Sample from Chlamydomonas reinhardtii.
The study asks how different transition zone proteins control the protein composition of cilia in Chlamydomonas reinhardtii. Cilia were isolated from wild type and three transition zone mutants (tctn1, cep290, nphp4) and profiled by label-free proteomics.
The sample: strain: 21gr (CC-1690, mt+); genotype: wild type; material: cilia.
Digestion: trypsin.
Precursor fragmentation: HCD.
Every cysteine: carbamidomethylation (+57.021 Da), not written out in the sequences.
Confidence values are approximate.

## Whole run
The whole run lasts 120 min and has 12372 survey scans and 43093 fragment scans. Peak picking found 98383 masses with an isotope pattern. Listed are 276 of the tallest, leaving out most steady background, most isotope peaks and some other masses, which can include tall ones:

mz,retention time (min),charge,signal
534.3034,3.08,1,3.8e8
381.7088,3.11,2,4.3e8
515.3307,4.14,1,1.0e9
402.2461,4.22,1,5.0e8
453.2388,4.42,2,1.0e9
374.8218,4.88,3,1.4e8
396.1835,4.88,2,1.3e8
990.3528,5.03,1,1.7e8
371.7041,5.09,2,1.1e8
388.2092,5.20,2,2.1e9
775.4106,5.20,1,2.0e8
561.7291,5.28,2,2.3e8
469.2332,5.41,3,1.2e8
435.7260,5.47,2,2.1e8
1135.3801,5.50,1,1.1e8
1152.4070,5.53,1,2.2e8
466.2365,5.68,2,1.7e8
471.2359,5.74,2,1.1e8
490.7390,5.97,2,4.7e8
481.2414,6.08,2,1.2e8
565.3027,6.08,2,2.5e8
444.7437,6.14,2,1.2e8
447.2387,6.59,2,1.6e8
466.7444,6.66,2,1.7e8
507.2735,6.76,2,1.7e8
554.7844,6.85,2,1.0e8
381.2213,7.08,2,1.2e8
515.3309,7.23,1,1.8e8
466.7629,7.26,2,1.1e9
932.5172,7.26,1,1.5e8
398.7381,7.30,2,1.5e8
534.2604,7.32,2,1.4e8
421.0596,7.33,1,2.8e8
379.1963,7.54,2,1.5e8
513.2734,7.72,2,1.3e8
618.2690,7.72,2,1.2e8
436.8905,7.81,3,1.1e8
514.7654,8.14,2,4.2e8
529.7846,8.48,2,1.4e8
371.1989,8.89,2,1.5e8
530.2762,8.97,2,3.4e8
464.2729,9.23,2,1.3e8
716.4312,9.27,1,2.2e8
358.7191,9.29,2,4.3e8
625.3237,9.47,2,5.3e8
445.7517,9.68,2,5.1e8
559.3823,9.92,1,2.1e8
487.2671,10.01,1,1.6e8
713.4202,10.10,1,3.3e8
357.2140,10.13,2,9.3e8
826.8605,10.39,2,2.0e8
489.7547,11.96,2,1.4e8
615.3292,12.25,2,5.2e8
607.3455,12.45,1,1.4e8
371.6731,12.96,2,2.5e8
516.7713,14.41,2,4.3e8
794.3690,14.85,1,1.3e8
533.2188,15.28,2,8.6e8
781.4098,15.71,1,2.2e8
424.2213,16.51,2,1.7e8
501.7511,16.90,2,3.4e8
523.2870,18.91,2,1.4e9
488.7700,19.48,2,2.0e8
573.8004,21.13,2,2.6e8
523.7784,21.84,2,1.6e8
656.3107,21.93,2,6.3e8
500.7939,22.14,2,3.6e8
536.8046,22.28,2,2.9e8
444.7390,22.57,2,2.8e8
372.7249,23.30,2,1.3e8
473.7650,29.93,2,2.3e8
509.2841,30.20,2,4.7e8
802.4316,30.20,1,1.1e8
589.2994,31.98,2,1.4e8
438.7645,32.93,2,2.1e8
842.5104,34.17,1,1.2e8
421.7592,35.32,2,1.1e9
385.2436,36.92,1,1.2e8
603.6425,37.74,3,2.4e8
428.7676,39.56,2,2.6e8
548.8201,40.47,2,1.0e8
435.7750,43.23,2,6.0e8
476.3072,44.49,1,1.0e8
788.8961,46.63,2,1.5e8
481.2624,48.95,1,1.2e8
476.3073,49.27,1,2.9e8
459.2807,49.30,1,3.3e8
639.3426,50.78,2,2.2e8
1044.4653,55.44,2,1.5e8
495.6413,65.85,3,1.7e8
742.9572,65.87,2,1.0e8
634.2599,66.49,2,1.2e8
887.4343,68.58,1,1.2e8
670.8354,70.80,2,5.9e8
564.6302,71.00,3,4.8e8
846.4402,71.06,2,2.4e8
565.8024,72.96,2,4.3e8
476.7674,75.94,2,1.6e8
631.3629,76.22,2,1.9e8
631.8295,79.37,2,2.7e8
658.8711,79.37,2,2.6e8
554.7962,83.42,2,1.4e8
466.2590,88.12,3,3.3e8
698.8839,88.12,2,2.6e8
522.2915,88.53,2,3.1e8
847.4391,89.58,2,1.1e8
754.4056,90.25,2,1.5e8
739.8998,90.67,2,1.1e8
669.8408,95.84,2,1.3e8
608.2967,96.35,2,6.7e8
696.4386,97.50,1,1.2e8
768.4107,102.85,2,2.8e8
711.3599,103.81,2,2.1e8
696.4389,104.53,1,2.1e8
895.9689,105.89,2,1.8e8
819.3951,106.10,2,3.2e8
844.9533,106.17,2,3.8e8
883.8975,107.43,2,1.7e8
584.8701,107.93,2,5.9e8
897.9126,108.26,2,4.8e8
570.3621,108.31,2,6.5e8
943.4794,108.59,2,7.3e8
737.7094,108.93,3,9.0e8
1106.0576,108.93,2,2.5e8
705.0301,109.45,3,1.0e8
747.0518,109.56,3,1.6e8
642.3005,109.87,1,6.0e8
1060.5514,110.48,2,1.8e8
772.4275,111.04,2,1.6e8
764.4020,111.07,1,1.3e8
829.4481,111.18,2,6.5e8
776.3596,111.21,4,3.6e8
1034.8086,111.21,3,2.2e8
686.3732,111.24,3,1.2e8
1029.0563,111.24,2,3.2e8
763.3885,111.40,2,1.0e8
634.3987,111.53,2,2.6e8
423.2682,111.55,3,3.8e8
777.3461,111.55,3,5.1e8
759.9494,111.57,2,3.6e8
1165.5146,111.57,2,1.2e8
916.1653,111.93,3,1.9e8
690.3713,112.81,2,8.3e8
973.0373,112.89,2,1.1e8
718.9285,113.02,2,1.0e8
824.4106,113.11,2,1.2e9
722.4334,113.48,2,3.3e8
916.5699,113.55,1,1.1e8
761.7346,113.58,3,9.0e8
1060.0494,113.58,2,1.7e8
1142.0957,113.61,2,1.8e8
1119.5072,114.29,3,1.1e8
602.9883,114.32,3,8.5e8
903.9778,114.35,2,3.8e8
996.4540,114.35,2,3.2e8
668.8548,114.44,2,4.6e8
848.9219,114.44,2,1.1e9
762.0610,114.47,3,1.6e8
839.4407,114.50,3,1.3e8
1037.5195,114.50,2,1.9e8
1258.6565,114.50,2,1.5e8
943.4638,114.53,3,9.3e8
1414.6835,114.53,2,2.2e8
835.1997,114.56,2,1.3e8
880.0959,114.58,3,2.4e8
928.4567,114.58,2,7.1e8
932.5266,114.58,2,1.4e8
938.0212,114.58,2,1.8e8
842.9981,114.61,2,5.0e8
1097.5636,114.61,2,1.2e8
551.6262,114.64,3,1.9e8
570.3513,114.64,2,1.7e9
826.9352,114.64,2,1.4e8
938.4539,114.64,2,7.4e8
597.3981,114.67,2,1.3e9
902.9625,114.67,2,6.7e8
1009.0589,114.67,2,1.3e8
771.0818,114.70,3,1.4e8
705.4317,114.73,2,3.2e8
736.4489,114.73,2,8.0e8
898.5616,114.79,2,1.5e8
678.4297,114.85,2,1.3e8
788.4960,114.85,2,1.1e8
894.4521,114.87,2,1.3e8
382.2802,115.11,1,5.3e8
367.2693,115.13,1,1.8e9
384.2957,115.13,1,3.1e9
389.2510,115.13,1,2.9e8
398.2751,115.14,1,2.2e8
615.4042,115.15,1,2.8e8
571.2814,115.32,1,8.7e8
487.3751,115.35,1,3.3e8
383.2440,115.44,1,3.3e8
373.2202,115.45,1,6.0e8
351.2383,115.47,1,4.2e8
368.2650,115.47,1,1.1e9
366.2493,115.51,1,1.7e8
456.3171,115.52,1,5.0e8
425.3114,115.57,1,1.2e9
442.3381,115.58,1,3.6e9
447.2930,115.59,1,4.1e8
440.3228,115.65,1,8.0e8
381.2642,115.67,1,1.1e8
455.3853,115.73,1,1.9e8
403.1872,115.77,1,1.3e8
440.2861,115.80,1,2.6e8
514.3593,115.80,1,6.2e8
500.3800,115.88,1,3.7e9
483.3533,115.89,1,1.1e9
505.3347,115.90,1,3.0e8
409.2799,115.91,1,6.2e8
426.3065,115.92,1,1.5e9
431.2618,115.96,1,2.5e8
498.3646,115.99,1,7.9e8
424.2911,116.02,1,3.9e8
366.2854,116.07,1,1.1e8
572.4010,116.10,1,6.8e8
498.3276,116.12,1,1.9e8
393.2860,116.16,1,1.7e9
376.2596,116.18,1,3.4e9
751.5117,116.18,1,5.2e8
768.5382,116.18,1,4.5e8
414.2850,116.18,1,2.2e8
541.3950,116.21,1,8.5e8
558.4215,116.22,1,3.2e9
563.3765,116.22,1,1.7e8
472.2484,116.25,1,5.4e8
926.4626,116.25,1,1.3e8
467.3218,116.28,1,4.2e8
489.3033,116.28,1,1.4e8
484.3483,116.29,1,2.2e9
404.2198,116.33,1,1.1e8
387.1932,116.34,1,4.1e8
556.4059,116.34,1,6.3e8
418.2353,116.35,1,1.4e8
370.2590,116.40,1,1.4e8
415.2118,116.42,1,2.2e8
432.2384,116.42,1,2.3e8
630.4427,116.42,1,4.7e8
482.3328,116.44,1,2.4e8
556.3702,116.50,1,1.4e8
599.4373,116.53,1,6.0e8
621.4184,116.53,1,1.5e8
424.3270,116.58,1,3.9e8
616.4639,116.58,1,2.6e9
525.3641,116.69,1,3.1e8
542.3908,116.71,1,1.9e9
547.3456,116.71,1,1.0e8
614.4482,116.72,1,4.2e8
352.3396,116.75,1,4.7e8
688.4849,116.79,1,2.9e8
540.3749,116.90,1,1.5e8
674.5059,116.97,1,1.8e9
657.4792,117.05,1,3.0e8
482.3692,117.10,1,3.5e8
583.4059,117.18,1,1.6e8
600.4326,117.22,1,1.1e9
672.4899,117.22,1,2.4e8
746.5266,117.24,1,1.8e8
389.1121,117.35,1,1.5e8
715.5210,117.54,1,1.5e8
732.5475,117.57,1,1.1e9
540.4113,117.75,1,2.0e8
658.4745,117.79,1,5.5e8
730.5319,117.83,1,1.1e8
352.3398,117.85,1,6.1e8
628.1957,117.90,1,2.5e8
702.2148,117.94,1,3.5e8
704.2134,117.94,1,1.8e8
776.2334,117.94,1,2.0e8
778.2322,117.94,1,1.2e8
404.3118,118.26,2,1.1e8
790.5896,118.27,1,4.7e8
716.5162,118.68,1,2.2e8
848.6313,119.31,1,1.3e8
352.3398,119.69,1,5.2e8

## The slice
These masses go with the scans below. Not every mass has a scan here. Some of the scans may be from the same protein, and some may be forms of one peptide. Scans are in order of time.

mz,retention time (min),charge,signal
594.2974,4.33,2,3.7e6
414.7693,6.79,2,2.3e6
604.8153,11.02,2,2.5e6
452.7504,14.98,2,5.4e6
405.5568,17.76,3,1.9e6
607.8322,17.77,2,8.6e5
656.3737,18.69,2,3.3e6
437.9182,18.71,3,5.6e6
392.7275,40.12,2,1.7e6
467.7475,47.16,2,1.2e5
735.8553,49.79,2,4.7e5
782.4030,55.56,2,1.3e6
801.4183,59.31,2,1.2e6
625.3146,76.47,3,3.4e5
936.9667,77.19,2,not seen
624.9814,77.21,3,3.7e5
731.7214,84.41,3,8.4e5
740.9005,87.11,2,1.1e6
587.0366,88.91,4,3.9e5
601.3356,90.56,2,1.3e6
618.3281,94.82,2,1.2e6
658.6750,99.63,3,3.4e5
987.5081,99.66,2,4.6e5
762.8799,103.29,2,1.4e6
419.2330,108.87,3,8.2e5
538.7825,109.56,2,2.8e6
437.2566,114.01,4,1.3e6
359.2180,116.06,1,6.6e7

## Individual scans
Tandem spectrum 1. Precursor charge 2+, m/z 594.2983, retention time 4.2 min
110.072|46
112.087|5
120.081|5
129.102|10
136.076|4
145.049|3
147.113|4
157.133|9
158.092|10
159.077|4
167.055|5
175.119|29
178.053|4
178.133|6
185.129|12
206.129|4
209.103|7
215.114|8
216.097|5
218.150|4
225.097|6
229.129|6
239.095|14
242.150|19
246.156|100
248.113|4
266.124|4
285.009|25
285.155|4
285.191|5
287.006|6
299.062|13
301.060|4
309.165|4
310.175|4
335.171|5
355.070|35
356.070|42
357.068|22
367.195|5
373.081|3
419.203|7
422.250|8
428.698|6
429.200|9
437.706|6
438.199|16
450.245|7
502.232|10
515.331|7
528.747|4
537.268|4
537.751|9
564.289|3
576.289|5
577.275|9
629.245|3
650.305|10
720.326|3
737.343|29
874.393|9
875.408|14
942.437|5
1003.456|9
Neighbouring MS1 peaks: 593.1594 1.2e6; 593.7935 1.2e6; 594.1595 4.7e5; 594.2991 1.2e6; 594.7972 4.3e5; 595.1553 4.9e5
Peak annotations: 110.072: imm H, 112.087: imm R-NH3, 157.133: a2, 158.092: y1-NH3, 175.119: y1, 185.129: b2, 209.103: int. AH, 225.097: int. HS, 229.129: y2-NH3, 242.150: b3, 246.156: y2, 266.124: int. GAH, 422.250: a5, 428.698: y8-H2O++, 429.200: y8-H2O++ iso1, 437.706: y8++, 450.245: b5, 650.305: y6, 737.343: y7, 874.393: y8
ID: LAGAHSTTSDAR selected as M+1 99%

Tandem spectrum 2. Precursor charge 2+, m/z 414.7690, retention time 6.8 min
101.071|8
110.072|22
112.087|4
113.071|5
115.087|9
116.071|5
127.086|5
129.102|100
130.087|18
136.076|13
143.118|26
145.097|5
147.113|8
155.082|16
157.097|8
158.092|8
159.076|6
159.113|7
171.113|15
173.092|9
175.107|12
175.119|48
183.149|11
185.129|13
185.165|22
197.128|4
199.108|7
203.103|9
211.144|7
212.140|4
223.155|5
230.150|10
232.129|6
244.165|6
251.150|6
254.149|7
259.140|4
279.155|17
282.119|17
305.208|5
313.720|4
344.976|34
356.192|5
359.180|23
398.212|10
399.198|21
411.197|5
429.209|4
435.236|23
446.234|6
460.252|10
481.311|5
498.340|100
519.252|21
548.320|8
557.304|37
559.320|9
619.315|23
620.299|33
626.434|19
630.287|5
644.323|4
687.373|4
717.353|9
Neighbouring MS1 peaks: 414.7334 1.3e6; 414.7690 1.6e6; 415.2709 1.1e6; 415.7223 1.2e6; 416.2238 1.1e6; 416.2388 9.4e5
Peak annotations: 112.087: imm R-NH3, 158.092: y1-NH3, 175.107: a2, 175.119: y1, 203.103: b2, 305.208: y5-NH3++, 313.720: y5++, 481.311: y4-NH3, 498.340: y4, 626.434: y5
ID: TTKPLLR 85% / something else 15%

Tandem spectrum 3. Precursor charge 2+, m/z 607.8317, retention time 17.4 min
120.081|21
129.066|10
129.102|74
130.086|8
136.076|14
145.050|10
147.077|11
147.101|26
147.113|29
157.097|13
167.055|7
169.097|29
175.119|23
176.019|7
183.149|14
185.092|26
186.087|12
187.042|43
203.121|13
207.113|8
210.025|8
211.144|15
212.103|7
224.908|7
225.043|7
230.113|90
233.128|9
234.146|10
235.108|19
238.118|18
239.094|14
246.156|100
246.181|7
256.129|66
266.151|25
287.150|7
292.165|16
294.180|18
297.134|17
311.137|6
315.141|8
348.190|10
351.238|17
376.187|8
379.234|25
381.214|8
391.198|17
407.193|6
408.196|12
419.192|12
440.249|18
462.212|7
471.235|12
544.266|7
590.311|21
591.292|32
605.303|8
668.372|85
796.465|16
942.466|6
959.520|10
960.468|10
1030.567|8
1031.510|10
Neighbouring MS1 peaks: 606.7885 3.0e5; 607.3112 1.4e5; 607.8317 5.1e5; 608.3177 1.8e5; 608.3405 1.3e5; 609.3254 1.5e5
Peak annotations: 136.076: imm Y, 157.097: a2, 175.119: y1, 185.092: b2, 238.118: b3-H2O, 246.156: y2, 256.129: b3, 391.198: a4, 419.192: b4, 668.372: y6, 796.465: y7, 1030.567: y9
ID: SPAYKPLPDAR 99%

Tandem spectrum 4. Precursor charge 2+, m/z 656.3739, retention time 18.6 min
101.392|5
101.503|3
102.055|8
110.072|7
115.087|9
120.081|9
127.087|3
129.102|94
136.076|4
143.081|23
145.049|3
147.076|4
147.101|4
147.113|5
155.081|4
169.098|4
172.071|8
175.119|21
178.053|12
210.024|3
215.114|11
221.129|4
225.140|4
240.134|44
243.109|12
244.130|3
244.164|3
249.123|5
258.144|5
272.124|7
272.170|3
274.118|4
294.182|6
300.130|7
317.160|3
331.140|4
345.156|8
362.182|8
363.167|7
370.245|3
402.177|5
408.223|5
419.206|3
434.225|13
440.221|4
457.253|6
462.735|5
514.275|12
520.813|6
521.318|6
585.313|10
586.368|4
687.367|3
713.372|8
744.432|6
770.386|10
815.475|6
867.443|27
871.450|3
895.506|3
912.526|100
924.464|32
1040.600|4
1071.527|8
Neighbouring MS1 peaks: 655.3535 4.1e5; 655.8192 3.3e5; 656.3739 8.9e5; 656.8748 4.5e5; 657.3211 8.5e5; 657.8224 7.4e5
Peak annotations: 102.055: imm E, 115.087: a2, 143.081: b2, 175.119: y1, 244.130: a3, 272.124: b3, 370.245: y3-NH3, 419.206: b10-NH3++, 520.813: y11++, 521.318: y11++ iso1, 586.368: y6, 744.432: y8, 815.475: y9, 895.506: y10-NH3, 912.526: y10
ID: AAEKPASAAGAVLR 99%
Further peaks fit a co-eluting peptide: GGGAFGPGGAAGPGQR (2+, m/z 657.32): 172.071: b3, 243.109: b4, 457.253: y4, 514.275: y5, 585.313: y6, 713.372: y8, 770.386: y9, 867.443: y10, 924.464: y11, 1071.527: y12

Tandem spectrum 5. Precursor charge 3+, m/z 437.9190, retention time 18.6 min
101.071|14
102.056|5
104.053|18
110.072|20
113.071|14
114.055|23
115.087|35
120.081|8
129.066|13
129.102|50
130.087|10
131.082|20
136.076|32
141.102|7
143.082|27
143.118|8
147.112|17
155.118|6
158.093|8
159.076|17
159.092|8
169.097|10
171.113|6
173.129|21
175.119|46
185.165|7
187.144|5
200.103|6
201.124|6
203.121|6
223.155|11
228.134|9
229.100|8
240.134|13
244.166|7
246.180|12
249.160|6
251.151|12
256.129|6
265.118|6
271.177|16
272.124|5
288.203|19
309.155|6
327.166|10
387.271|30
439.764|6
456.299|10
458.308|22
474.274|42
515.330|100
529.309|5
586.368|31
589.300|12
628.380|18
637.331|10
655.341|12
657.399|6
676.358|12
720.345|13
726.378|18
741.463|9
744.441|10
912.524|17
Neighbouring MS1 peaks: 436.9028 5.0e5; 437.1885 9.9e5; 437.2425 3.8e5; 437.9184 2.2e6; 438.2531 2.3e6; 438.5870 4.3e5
Same neutral mass as scan 4, in a different charge state and at about the same time. The peaks in common include scan 4's b2, b3, y1, y6, y8 and y10.
Peak annotations: 101.071: int. AG-CO, 102.056: imm E, 115.087: a2, 129.066: int. AG, 131.082: int. AS-CO, 141.102: int. PA-CO, 143.082: b2, 143.118: int. AV-CO, 158.093: y1-NH3, 159.076: int. AS, 169.097: int. PA, 171.113: int. AV, 175.119: y1, 200.103: int. AAG, 228.134: int. GAV, 240.134: b5-H2O++, 256.129: int. PAS, 271.177: y2-NH3, 272.124: b3, 288.203: y2, 327.166: int. PASA, 387.271: y3, 458.308: y4, 515.330: y5, 586.368: y6, 637.331: b7-H2O, 655.341: b7, 657.399: y7, 726.378: b8, 744.441: y8, 912.524: y10
ID: AAEKPASAAGAVLR 99%

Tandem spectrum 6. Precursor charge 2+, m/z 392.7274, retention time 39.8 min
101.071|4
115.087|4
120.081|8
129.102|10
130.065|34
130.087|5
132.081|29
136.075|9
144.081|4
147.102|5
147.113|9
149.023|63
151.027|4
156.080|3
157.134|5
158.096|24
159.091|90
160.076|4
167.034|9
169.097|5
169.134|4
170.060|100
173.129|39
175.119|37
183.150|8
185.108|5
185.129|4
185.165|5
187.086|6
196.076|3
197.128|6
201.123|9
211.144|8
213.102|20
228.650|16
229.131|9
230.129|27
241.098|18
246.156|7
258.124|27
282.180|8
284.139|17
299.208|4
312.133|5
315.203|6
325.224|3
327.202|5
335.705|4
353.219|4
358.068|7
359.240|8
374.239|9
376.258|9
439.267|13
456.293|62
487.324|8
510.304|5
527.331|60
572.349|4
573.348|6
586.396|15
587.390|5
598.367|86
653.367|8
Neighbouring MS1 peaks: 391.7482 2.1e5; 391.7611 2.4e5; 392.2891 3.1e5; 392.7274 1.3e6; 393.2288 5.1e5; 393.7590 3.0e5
Peak annotations: 157.134: int. LA-CO, 159.091: imm W, 169.097: int. AP, 175.119: y1, 183.150: int. PL-CO, 185.129: int. LA, 211.144: int. PL, 228.650: y4++, 229.131: y2-NH3, 230.129: a2, 246.156: y2, 258.124: b2, 282.180: int. APL, 353.219: int. AAPL, 359.240: y3, 439.267: y4-NH3, 456.293: y4, 510.304: y5-NH3, 527.331: y5, 598.367: y6
ID: WAAPLAR 99%

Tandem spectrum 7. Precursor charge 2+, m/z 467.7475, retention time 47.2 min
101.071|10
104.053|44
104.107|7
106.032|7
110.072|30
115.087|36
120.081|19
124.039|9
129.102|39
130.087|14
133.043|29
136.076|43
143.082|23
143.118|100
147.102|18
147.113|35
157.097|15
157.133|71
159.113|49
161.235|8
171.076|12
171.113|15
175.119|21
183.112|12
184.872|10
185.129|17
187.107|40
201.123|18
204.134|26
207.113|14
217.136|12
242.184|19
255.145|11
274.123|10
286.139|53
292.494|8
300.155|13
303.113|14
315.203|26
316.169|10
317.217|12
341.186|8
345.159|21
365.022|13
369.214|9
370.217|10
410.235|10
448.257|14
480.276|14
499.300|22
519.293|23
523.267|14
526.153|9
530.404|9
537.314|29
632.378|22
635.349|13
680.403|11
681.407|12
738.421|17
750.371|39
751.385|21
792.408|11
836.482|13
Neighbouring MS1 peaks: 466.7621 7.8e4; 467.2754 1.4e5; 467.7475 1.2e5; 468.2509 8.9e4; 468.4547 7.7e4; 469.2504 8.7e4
Peak annotations: 104.053: imm M, 115.087: a2, 129.102: y1-H2O, 130.087: y1-NH3, 133.043: imm C(cam), 143.082: b2, 147.113: y1, 187.107: y2-NH3, 204.134: y2, 303.113: b3, 316.169: int. LAM, 317.217: y3, 345.159: int. ACL, 448.257: y4, 519.293: y5, 632.378: y6, 792.408: y7
ID: AACLAMLGK 99%

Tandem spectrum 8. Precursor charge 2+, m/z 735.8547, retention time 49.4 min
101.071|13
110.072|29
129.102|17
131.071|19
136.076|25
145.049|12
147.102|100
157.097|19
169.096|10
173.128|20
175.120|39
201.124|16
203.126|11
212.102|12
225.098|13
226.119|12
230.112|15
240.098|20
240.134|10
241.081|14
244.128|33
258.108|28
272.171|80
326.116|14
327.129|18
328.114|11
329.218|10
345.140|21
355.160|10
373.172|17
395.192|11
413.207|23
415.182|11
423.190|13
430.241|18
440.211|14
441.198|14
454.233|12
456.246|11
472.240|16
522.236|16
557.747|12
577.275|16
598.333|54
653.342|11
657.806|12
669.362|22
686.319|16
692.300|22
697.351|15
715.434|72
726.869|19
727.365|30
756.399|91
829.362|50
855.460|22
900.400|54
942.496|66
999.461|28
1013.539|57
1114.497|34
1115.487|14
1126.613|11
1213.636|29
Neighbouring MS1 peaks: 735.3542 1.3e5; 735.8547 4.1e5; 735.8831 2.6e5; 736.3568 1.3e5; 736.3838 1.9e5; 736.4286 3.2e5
Peak annotations: 110.072: imm H, 129.102: a2, 157.097: b2, 175.120: y1, 226.119: b3-H2O, 244.128: b3, 373.172: int. GSLD, 415.182: y6++, 454.233: b5-H2O, 472.240: b5, 557.747: y9++, 577.275: y4, 657.806: y11++, 686.319: y12++, 692.300: y5, 829.362: y6, 900.400: y7, 999.461: y8, 1114.497: y9
ID: VGSLDVAHDCLER 99%
Further peaks fit a co-eluting peptide: QESLASVSAPAPASR (2+, m/z 735.88): 258.108: b2, 345.140: b3, 430.241: y4, 598.333: y6, 669.362: y7, 756.399: y8, 942.496: y10, 1013.539: y11, 1126.613: y12

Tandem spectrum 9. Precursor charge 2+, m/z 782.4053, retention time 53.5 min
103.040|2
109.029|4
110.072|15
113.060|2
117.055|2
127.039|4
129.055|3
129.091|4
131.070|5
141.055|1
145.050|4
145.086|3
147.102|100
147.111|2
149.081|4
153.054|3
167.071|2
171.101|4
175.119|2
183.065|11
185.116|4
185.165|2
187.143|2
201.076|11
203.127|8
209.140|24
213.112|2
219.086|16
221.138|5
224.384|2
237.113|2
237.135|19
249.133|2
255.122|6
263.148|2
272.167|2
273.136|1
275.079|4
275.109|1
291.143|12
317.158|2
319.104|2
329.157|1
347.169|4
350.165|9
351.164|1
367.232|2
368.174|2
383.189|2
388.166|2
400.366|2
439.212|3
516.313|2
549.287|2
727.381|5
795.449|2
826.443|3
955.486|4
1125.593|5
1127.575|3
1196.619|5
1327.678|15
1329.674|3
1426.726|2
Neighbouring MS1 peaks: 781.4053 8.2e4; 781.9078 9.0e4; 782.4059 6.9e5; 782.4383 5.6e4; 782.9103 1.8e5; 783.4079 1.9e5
Peak annotations: 110.072: imm H, 175.119: y1, 209.140: a2, 237.135: b2, 272.167: y2, 350.165: b3-H2O, 368.174: b3, 439.212: b4, 727.381: y7, 826.443: y8, 955.486: y9, 1125.593: y11, 1196.619: y12, 1327.678: y13, 1426.726: y14
ID: HVMAGLEVAAANQPR 99%

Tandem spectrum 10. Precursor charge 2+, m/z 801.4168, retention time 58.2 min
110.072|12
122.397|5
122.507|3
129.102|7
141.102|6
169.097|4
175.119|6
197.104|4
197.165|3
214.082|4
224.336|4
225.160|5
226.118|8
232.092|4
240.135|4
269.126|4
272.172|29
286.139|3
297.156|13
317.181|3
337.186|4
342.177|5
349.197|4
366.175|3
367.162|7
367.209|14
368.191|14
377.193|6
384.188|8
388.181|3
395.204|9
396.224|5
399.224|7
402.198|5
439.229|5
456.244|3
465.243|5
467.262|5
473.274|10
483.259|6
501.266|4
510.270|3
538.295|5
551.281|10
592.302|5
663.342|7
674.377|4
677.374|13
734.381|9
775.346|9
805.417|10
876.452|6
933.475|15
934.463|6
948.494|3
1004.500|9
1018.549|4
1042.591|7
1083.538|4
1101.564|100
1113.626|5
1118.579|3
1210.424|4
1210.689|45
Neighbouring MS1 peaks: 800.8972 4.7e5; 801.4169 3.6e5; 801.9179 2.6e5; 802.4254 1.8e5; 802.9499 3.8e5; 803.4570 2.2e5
Peak annotations: 129.102: a2, 175.119: y1, 214.082: int. SSG-H2O, 226.118: b3-H2O, 232.092: int. SSG, 297.156: int. PAGA, 368.191: int. PAGAA, 388.181: b5, 439.229: int. PAGAAA, 473.274: a6, 483.259: b6-H2O, 501.266: b6, 551.281: y13++, 592.302: y6, 663.342: y7, 734.381: y8, 805.417: y9, 876.452: y10, 933.475: y11, 1101.564: y13
ID: GVSSGLPAGAAAASAATSR 99%

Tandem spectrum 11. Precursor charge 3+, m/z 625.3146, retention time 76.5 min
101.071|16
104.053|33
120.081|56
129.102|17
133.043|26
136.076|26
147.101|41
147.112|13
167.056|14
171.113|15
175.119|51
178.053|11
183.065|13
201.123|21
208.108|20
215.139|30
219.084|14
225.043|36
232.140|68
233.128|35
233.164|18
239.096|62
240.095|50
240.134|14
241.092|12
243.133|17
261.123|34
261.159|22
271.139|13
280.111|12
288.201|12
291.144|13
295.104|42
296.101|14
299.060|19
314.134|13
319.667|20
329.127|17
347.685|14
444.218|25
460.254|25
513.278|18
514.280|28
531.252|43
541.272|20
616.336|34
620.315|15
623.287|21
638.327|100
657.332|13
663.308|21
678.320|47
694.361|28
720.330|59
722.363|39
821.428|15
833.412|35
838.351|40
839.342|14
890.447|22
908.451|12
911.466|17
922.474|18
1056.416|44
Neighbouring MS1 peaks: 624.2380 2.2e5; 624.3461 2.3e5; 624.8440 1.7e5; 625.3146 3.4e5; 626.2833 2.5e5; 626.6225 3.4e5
Peak annotations: 175.119: y1, 201.123: a2, 271.139: y5++, 319.667: y6++, 444.218: y4, 541.272: y5, 620.315: y6-H2O, 638.327: y6, 657.332: b6, 922.474: b9
ID: DLPHPPPPAPTDPPGPDR selected as M+1 90%

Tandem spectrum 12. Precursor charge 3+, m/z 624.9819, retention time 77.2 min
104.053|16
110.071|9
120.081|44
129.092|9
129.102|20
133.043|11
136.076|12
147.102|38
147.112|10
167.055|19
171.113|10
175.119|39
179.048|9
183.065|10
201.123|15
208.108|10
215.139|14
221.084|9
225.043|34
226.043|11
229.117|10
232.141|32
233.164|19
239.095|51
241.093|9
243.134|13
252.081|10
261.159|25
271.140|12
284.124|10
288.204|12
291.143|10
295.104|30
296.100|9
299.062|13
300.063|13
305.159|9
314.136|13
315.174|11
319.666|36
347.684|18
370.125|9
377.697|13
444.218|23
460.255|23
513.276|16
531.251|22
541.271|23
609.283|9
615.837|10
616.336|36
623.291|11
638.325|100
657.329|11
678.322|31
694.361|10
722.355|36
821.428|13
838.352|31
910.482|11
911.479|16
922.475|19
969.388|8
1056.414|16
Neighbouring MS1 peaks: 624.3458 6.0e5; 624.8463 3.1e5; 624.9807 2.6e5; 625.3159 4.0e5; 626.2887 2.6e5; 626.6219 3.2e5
Peak annotations: 110.071: imm H, 175.119: y1, 201.123: a2, 229.117: b2, 271.140: y5++, 314.136: int. PTD, 319.666: y6++, 377.697: b7++, 444.218: y4, 460.255: int. PPPPA, 541.271: y5, 638.325: y6, 657.329: b6, 922.475: b9
ID: DLPHPPPPAPTDPPGPDR 90%

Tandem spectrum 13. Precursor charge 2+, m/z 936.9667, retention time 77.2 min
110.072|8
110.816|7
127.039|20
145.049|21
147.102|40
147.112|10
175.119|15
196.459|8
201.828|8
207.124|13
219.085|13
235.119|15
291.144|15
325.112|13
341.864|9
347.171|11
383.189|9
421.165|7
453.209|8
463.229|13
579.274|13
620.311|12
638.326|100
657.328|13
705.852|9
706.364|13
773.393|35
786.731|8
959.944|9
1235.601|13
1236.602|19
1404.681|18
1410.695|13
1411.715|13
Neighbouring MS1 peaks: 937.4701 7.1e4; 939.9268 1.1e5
Same neutral mass as scan 12, in a different charge state and at about the same time. Recurring here: that scan's b6, y1 and y6.
Peak annotations: 110.072: imm H, 175.119: y1, 207.124: int. PH-CO, 235.119: int. PH, 463.229: b4, 579.274: int. PPAPTD, 620.311: y6-H2O, 638.326: y6, 657.328: b6, 705.852: y14++, 1235.601: b12, 1236.602: b12 iso1, 1410.695: y14
ID: DLPHPPPPAPTDPPGPDR 60% / something else 40%

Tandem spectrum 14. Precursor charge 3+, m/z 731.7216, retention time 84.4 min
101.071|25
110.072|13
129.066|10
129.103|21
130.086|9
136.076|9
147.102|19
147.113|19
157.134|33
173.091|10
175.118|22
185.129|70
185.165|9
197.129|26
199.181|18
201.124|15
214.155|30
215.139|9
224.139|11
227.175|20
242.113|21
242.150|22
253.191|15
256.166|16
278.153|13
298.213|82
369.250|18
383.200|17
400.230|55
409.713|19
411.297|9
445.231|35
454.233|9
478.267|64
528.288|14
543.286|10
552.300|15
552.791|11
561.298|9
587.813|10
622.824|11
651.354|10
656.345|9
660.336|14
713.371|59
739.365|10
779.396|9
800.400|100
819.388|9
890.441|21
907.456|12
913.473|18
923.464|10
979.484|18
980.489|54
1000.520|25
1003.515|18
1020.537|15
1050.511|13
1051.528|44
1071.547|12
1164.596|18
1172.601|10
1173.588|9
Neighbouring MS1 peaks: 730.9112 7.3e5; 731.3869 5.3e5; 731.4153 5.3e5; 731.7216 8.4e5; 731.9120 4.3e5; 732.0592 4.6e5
Peak annotations: 101.071: a1, 110.072: imm H, 129.066: int. GA, 157.134: int. AI-CO, 173.091: int. TA, 175.118: y1, 185.129: int. AI, 197.129: int. IT-H2O, 201.124: int. TV, 214.155: a2, 215.139: int. IT, 224.139: b2-H2O, 242.150: b2, 383.200: y4-NH3, 400.230: y4, 409.713: b7-H2O++, 445.231: b8-H2O++, 454.233: b8++, 528.288: y5, 552.300: b10-H2O++, 552.791: b10-NH3++, 561.298: b10++, 587.813: b11-H2O++, 656.345: y6, 713.371: y7, 800.400: y8, 819.388: b7-NH3, 890.441: b8-NH3, 907.456: b8, 913.473: y9, 1000.520: y10, 1003.515: b9-NH3, 1020.537: b9, 1071.547: y11, 1172.601: y12
ID: QLQTVHEAITASLSGQQPGAR selected as M+1 99%

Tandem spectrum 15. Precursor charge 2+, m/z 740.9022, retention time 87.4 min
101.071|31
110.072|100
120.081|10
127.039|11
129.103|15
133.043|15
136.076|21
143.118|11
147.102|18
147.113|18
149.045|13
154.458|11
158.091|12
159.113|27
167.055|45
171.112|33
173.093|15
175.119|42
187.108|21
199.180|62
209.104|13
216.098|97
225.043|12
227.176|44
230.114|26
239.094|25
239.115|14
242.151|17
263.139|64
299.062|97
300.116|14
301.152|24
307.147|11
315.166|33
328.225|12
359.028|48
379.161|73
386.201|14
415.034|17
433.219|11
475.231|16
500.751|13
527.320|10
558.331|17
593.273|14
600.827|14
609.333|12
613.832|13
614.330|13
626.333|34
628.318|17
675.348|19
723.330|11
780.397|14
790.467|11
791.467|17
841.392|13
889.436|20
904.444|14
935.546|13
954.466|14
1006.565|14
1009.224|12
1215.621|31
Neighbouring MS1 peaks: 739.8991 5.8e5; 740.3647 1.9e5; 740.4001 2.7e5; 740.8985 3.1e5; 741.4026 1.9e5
Peak annotations: 101.071: imm Q, 110.072: imm H, 120.081: imm F, 199.180: a2, 227.176: b2, 230.114: int. SAA, 301.152: int. TQA, 328.225: b3, 475.231: y4, 527.320: b5, 613.832: b12-H2O++, 614.330: b12-NH3++, 675.348: y13-H2O++, 841.392: y8, 935.546: b9, 954.466: y9, 1006.565: b10
ID: LLTQALHSAAHTAF 50% / something else 50%

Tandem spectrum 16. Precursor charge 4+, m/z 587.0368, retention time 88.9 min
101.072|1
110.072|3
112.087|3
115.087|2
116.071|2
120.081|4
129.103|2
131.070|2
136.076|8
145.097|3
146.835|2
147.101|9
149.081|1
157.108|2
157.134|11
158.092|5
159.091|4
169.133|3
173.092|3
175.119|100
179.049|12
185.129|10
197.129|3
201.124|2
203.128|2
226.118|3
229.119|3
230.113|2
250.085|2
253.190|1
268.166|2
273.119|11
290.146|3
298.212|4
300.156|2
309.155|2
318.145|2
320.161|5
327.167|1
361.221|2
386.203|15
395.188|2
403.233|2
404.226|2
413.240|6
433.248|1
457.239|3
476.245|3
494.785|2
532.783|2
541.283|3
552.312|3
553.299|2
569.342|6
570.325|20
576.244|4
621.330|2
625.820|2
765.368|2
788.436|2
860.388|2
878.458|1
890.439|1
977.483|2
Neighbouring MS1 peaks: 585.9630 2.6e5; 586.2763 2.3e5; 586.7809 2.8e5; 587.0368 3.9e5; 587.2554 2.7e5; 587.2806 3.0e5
Peak annotations: 101.072: imm Q, 110.072: imm H, 112.087: imm R-NH3, 136.076: imm Y, 157.108: y1-H2O, 158.092: y1-NH3, 159.091: imm W, 175.119: y1, 201.124: int. LS, 230.113: int. SAA, 404.226: y4, 532.783: y10++, 541.283: y5, 625.820: y11++, 765.368: y7, 860.388: b8, 878.458: y8
ID: EHPPEAQAYAWSVLSHHSAAR selected as M+1 85% / something else 15%

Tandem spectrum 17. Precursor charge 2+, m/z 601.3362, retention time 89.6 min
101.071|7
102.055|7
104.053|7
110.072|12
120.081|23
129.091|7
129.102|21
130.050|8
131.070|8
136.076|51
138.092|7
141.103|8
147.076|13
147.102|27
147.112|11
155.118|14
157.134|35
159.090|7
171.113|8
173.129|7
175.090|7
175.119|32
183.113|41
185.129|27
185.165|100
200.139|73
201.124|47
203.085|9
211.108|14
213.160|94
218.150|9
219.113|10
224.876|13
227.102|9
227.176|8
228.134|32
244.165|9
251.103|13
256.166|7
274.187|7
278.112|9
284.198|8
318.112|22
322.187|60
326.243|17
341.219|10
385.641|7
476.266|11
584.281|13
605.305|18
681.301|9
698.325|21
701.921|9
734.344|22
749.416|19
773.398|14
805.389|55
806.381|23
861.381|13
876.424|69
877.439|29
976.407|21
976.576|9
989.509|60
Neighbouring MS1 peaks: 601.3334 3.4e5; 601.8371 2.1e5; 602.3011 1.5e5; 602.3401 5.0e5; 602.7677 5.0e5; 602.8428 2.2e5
Peak annotations: 102.055: imm E, 104.053: imm M, 175.119: y1, 185.165: a2, 213.160: b2, 256.166: int. LAA, 274.187: y2, 326.243: b3, 476.266: y4, 605.305: y5, 734.344: y6, 805.389: y7, 876.424: y8, 989.509: y9
ID: VLLAAEEMAVR 99%

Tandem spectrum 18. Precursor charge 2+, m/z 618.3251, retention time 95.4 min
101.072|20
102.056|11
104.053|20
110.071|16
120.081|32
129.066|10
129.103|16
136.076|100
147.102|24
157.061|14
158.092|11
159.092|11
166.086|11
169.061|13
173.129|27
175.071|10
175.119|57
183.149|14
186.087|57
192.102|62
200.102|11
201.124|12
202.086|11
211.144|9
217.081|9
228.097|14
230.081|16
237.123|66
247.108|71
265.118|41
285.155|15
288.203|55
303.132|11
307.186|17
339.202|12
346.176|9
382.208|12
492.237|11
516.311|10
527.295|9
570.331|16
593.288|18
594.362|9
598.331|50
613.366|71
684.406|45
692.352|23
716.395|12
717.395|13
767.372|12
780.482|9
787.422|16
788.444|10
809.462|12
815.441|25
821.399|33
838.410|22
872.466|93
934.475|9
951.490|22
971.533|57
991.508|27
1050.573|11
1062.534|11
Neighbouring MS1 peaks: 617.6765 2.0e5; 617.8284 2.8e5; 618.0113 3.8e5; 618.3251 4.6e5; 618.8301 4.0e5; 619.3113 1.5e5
Peak annotations: 102.056: imm E, 104.053: imm M, 136.076: imm Y, 158.092: y1-NH3, 173.129: int. TV-CO, 175.119: y1, 201.124: int. TV, 237.123: a2, 247.108: b2-H2O, 265.118: b2, 288.203: y2, 307.186: y5++, 346.176: b3-H2O, 516.311: y4, 613.366: y5, 684.406: y6, 815.441: y7, 872.466: y8, 971.533: y9
ID: YTVGMAPVELR 99%

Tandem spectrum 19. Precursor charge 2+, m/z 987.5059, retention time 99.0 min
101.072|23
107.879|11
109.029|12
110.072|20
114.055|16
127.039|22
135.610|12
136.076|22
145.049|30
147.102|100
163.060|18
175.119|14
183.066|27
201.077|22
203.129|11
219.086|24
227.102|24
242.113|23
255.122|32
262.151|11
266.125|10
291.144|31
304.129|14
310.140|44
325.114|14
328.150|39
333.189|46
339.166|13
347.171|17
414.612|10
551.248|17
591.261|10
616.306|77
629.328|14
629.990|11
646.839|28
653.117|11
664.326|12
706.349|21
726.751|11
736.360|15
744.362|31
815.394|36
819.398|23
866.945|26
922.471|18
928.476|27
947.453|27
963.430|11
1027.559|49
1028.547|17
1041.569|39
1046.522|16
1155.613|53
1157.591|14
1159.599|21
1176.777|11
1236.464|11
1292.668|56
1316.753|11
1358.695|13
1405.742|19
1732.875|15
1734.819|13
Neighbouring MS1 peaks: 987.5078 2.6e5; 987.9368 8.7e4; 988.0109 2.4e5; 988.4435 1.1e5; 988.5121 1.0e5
Peak annotations: 101.072: imm Q, 110.072: imm H, 114.055: b1, 175.119: y1, 227.102: int. PE, 242.113: b2, 262.151: y2, 266.125: int. HQ, 310.140: int. PET-H2O, 328.150: int. PET, 333.189: y3, 339.166: b3, 551.248: b5-H2O, 616.306: y6, 646.839: y12++, 664.326: b6-H2O, 706.349: int. PETLHQ, 744.362: y7, 815.394: y8, 819.398: b7, 866.945: y16++, 922.471: y17-NH3++, 928.476: y9, 947.453: b8, 1027.559: y10, 1046.522: b9, 1155.613: y11, 1159.599: b10, 1292.668: y12, 1358.695: b12, 1405.742: y13, 1732.875: y16
ID: [Acetyl]-AQPETLHQVLAQPADASR 99%

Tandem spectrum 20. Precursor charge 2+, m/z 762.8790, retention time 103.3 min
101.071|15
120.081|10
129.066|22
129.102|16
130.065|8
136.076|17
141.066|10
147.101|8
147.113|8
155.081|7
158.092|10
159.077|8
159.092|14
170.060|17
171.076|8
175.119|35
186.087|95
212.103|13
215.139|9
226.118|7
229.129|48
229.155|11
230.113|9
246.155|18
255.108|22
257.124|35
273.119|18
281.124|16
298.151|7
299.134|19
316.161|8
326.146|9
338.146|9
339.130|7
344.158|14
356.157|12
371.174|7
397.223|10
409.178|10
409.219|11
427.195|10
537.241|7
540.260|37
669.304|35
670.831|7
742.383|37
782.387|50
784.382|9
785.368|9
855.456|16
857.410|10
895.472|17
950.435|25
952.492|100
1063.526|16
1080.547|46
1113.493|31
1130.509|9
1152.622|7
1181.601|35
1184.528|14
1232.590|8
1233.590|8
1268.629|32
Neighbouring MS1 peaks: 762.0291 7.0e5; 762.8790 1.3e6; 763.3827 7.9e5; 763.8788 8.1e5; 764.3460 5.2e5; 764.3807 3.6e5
Peak annotations: 101.071: a2, 129.066: b2, 136.076: imm Y, 141.066: int. AS-H2O, 158.092: a3, 159.077: int. AS, 175.119: y1, 186.087: b3, 212.103: int. TQ-H2O, 229.129: y2-NH3, 230.113: int. TQ, 246.155: y2, 257.124: b4, 273.119: int. GGAS, 316.161: a5, 326.146: b5-H2O, 344.158: b5, 409.219: y3, 427.195: b6-H2O, 537.241: int. LEMY, 540.260: y4, 669.304: y5, 782.387: y6, 895.472: y7, 952.492: y8, 1063.526: y9-NH3, 1080.547: y9, 1181.601: y10, 1268.629: y11
ID: AGGASTQGLLEMYAR 99%

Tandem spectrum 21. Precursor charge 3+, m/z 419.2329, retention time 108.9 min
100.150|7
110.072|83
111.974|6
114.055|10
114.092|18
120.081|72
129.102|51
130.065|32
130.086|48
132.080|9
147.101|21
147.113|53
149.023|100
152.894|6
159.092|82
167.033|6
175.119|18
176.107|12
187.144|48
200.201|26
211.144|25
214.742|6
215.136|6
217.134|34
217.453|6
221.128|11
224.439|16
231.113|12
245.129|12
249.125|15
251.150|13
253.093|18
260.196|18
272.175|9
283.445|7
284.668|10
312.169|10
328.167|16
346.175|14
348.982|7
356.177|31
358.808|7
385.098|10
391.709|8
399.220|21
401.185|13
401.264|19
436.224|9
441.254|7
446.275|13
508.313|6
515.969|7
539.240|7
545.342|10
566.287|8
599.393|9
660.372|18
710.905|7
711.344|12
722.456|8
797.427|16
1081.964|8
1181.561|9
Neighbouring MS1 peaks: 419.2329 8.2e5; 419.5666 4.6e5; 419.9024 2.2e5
Peak annotations: 110.072: imm H, 120.081: imm F, 129.102: y1-H2O, 130.086: y1-NH3, 147.113: y1, 159.092: imm W, 217.134: a2, 221.128: int. FT-CO, 231.113: int. FT-H2O, 245.129: b2, 249.125: int. FT, 251.150: int. LH, 253.093: int. HD, 260.196: y2, 328.167: b3-H2O, 346.175: b3, 356.177: b6++, 399.220: y6++, 401.185: int. DVW, 441.254: b4-H2O, 446.275: y3, 545.342: y4, 660.372: y5, 711.344: b6, 797.427: y6
ID: PFTLHDVWLK 99%

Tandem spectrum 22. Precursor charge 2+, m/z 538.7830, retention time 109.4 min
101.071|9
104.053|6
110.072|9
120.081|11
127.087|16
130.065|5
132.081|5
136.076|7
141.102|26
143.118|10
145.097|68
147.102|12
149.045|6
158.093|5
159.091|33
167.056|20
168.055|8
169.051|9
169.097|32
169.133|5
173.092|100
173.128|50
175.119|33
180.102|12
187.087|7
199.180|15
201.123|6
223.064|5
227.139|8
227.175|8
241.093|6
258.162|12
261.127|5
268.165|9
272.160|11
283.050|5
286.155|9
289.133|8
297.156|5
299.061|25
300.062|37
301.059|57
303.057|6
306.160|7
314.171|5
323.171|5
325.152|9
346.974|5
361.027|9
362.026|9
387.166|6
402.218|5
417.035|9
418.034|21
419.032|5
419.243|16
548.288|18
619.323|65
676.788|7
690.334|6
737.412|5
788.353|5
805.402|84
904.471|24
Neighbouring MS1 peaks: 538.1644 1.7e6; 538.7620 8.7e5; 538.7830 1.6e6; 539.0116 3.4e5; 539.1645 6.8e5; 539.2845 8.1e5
Peak annotations: 104.053: imm M, 145.097: a2, 158.093: y1-NH3, 159.091: imm W, 173.092: b2, 175.119: y1, 258.162: int. VW-CO, 272.160: b3, 286.155: int. VW, 289.133: y2-NH3, 306.160: y2, 314.171: int. AEL, 387.166: int. WAE, 402.218: y3-NH3, 419.243: y3, 548.288: y4, 619.323: y5, 805.402: y6, 904.471: y7
ID: TAVWAELMR 99%

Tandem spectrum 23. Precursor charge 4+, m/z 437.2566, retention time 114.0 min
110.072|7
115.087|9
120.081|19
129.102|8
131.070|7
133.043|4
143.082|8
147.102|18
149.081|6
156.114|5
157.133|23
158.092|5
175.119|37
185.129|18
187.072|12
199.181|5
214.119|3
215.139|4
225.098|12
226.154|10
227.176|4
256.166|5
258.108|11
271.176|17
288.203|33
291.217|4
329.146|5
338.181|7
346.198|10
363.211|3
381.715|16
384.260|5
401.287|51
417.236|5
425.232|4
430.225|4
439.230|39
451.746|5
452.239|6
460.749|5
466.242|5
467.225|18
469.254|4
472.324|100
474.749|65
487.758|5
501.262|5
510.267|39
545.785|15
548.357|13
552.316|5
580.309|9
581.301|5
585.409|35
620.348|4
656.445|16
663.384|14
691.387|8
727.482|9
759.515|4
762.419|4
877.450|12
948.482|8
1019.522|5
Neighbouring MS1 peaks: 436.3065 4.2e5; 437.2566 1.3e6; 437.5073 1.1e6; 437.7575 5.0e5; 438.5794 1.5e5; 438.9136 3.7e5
Peak annotations: 110.072: imm H, 115.087: int. AA-CO, 143.082: int. AA, 157.133: int. LA-CO, 158.092: y1-NH3, 175.119: y1, 185.129: int. LA, 187.072: int. AD, 199.181: int. LL-CO, 214.119: int. AAA, 226.154: b2, 227.176: int. LL, 256.166: int. LAA, 258.108: int. AAD, 271.176: y2-NH3, 288.203: y2, 329.146: int. AADA, 346.198: b7++, 363.211: b3, 381.715: b8++, 384.260: y3-NH3, 401.287: y3, 430.225: b9-H2O++, 439.230: b9++, 472.324: y4, 474.749: b10++, 501.262: b11-H2O++, 510.267: b11++, 545.785: b12++, 581.301: b13++, 585.409: y5, 620.348: b6, 656.445: y6, 691.387: b7, 727.482: y7, 762.419: b8, 877.450: b9, 948.482: b10, 1019.522: b11
ID: KPHGSLAADAAAAIALLR 99%

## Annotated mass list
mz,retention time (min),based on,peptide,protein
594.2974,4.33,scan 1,LAGAHSTTSDAR selected as M+1,CFAP46
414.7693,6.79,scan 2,TTKPLLR,CFAP46
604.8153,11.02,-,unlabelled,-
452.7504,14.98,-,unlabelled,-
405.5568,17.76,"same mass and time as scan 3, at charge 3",SPAYKPLPDAR,CFAP46
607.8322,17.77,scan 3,SPAYKPLPDAR,CFAP46
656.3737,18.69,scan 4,AAEKPASAAGAVLR,CFAP46
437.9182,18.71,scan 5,AAEKPASAAGAVLR,CFAP46
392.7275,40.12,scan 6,WAAPLAR,CFAP46
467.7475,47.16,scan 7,AACLAMLGK,CFAP46
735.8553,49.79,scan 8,VGSLDVAHDCLER,CFAP46
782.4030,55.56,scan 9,HVMAGLEVAAANQPR,CFAP46
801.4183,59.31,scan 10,GVSSGLPAGAAAASAATSR,CFAP46
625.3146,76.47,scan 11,DLPHPPPPAPTDPPGPDR selected as M+1,CFAP46
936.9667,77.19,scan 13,DLPHPPPPAPTDPPGPDR (uncertain),"CFAP46, if the peptide is right"
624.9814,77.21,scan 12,DLPHPPPPAPTDPPGPDR,CFAP46
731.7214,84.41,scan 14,QLQTVHEAITASLSGQQPGAR selected as M+1,CFAP46
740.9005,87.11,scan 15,LLTQALHSAAHTAF (only a guess),"CFAP46, if the peptide is right"
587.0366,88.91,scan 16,EHPPEAQAYAWSVLSHHSAAR selected as M+1,CFAP46
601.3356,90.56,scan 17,VLLAAEEMAVR,CFAP46
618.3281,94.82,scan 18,YTVGMAPVELR,CFAP46
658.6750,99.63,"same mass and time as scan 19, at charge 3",[Acetyl]-AQPETLHQVLAQPADASR,CFAP46
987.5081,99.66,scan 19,[Acetyl]-AQPETLHQVLAQPADASR,CFAP46
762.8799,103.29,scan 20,AGGASTQGLLEMYAR,CFAP46
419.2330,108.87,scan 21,PFTLHDVWLK,CFAP46
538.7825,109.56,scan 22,TAVWAELMR,CFAP46
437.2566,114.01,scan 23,KPHGSLAADAAAAIALLR,CFAP46
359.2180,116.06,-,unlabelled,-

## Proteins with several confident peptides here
- Scans 1, 2, 3, 4, 5, 6, 7, 8, 9, 10, 11, 12, 14, 16, 17, 18, 19, 20, 21, 22 and 23: 19 peptides of Cilia- and flagella-associated protein 46 (CFAP46, A8ICS9). These scans cover residues 2-19, 22-42, 58-70, 78-88, 125-139, 530-536, 582-599, 610-618, 833-843, 878-892, 898-916, 951-968, 1102-1108, 1178-1186, 1197-1217, 1708-1717, 1800-1811, 1830-1843 and 1923-1933 of its 2784 residues. Scans 13 and 15 may belong here too.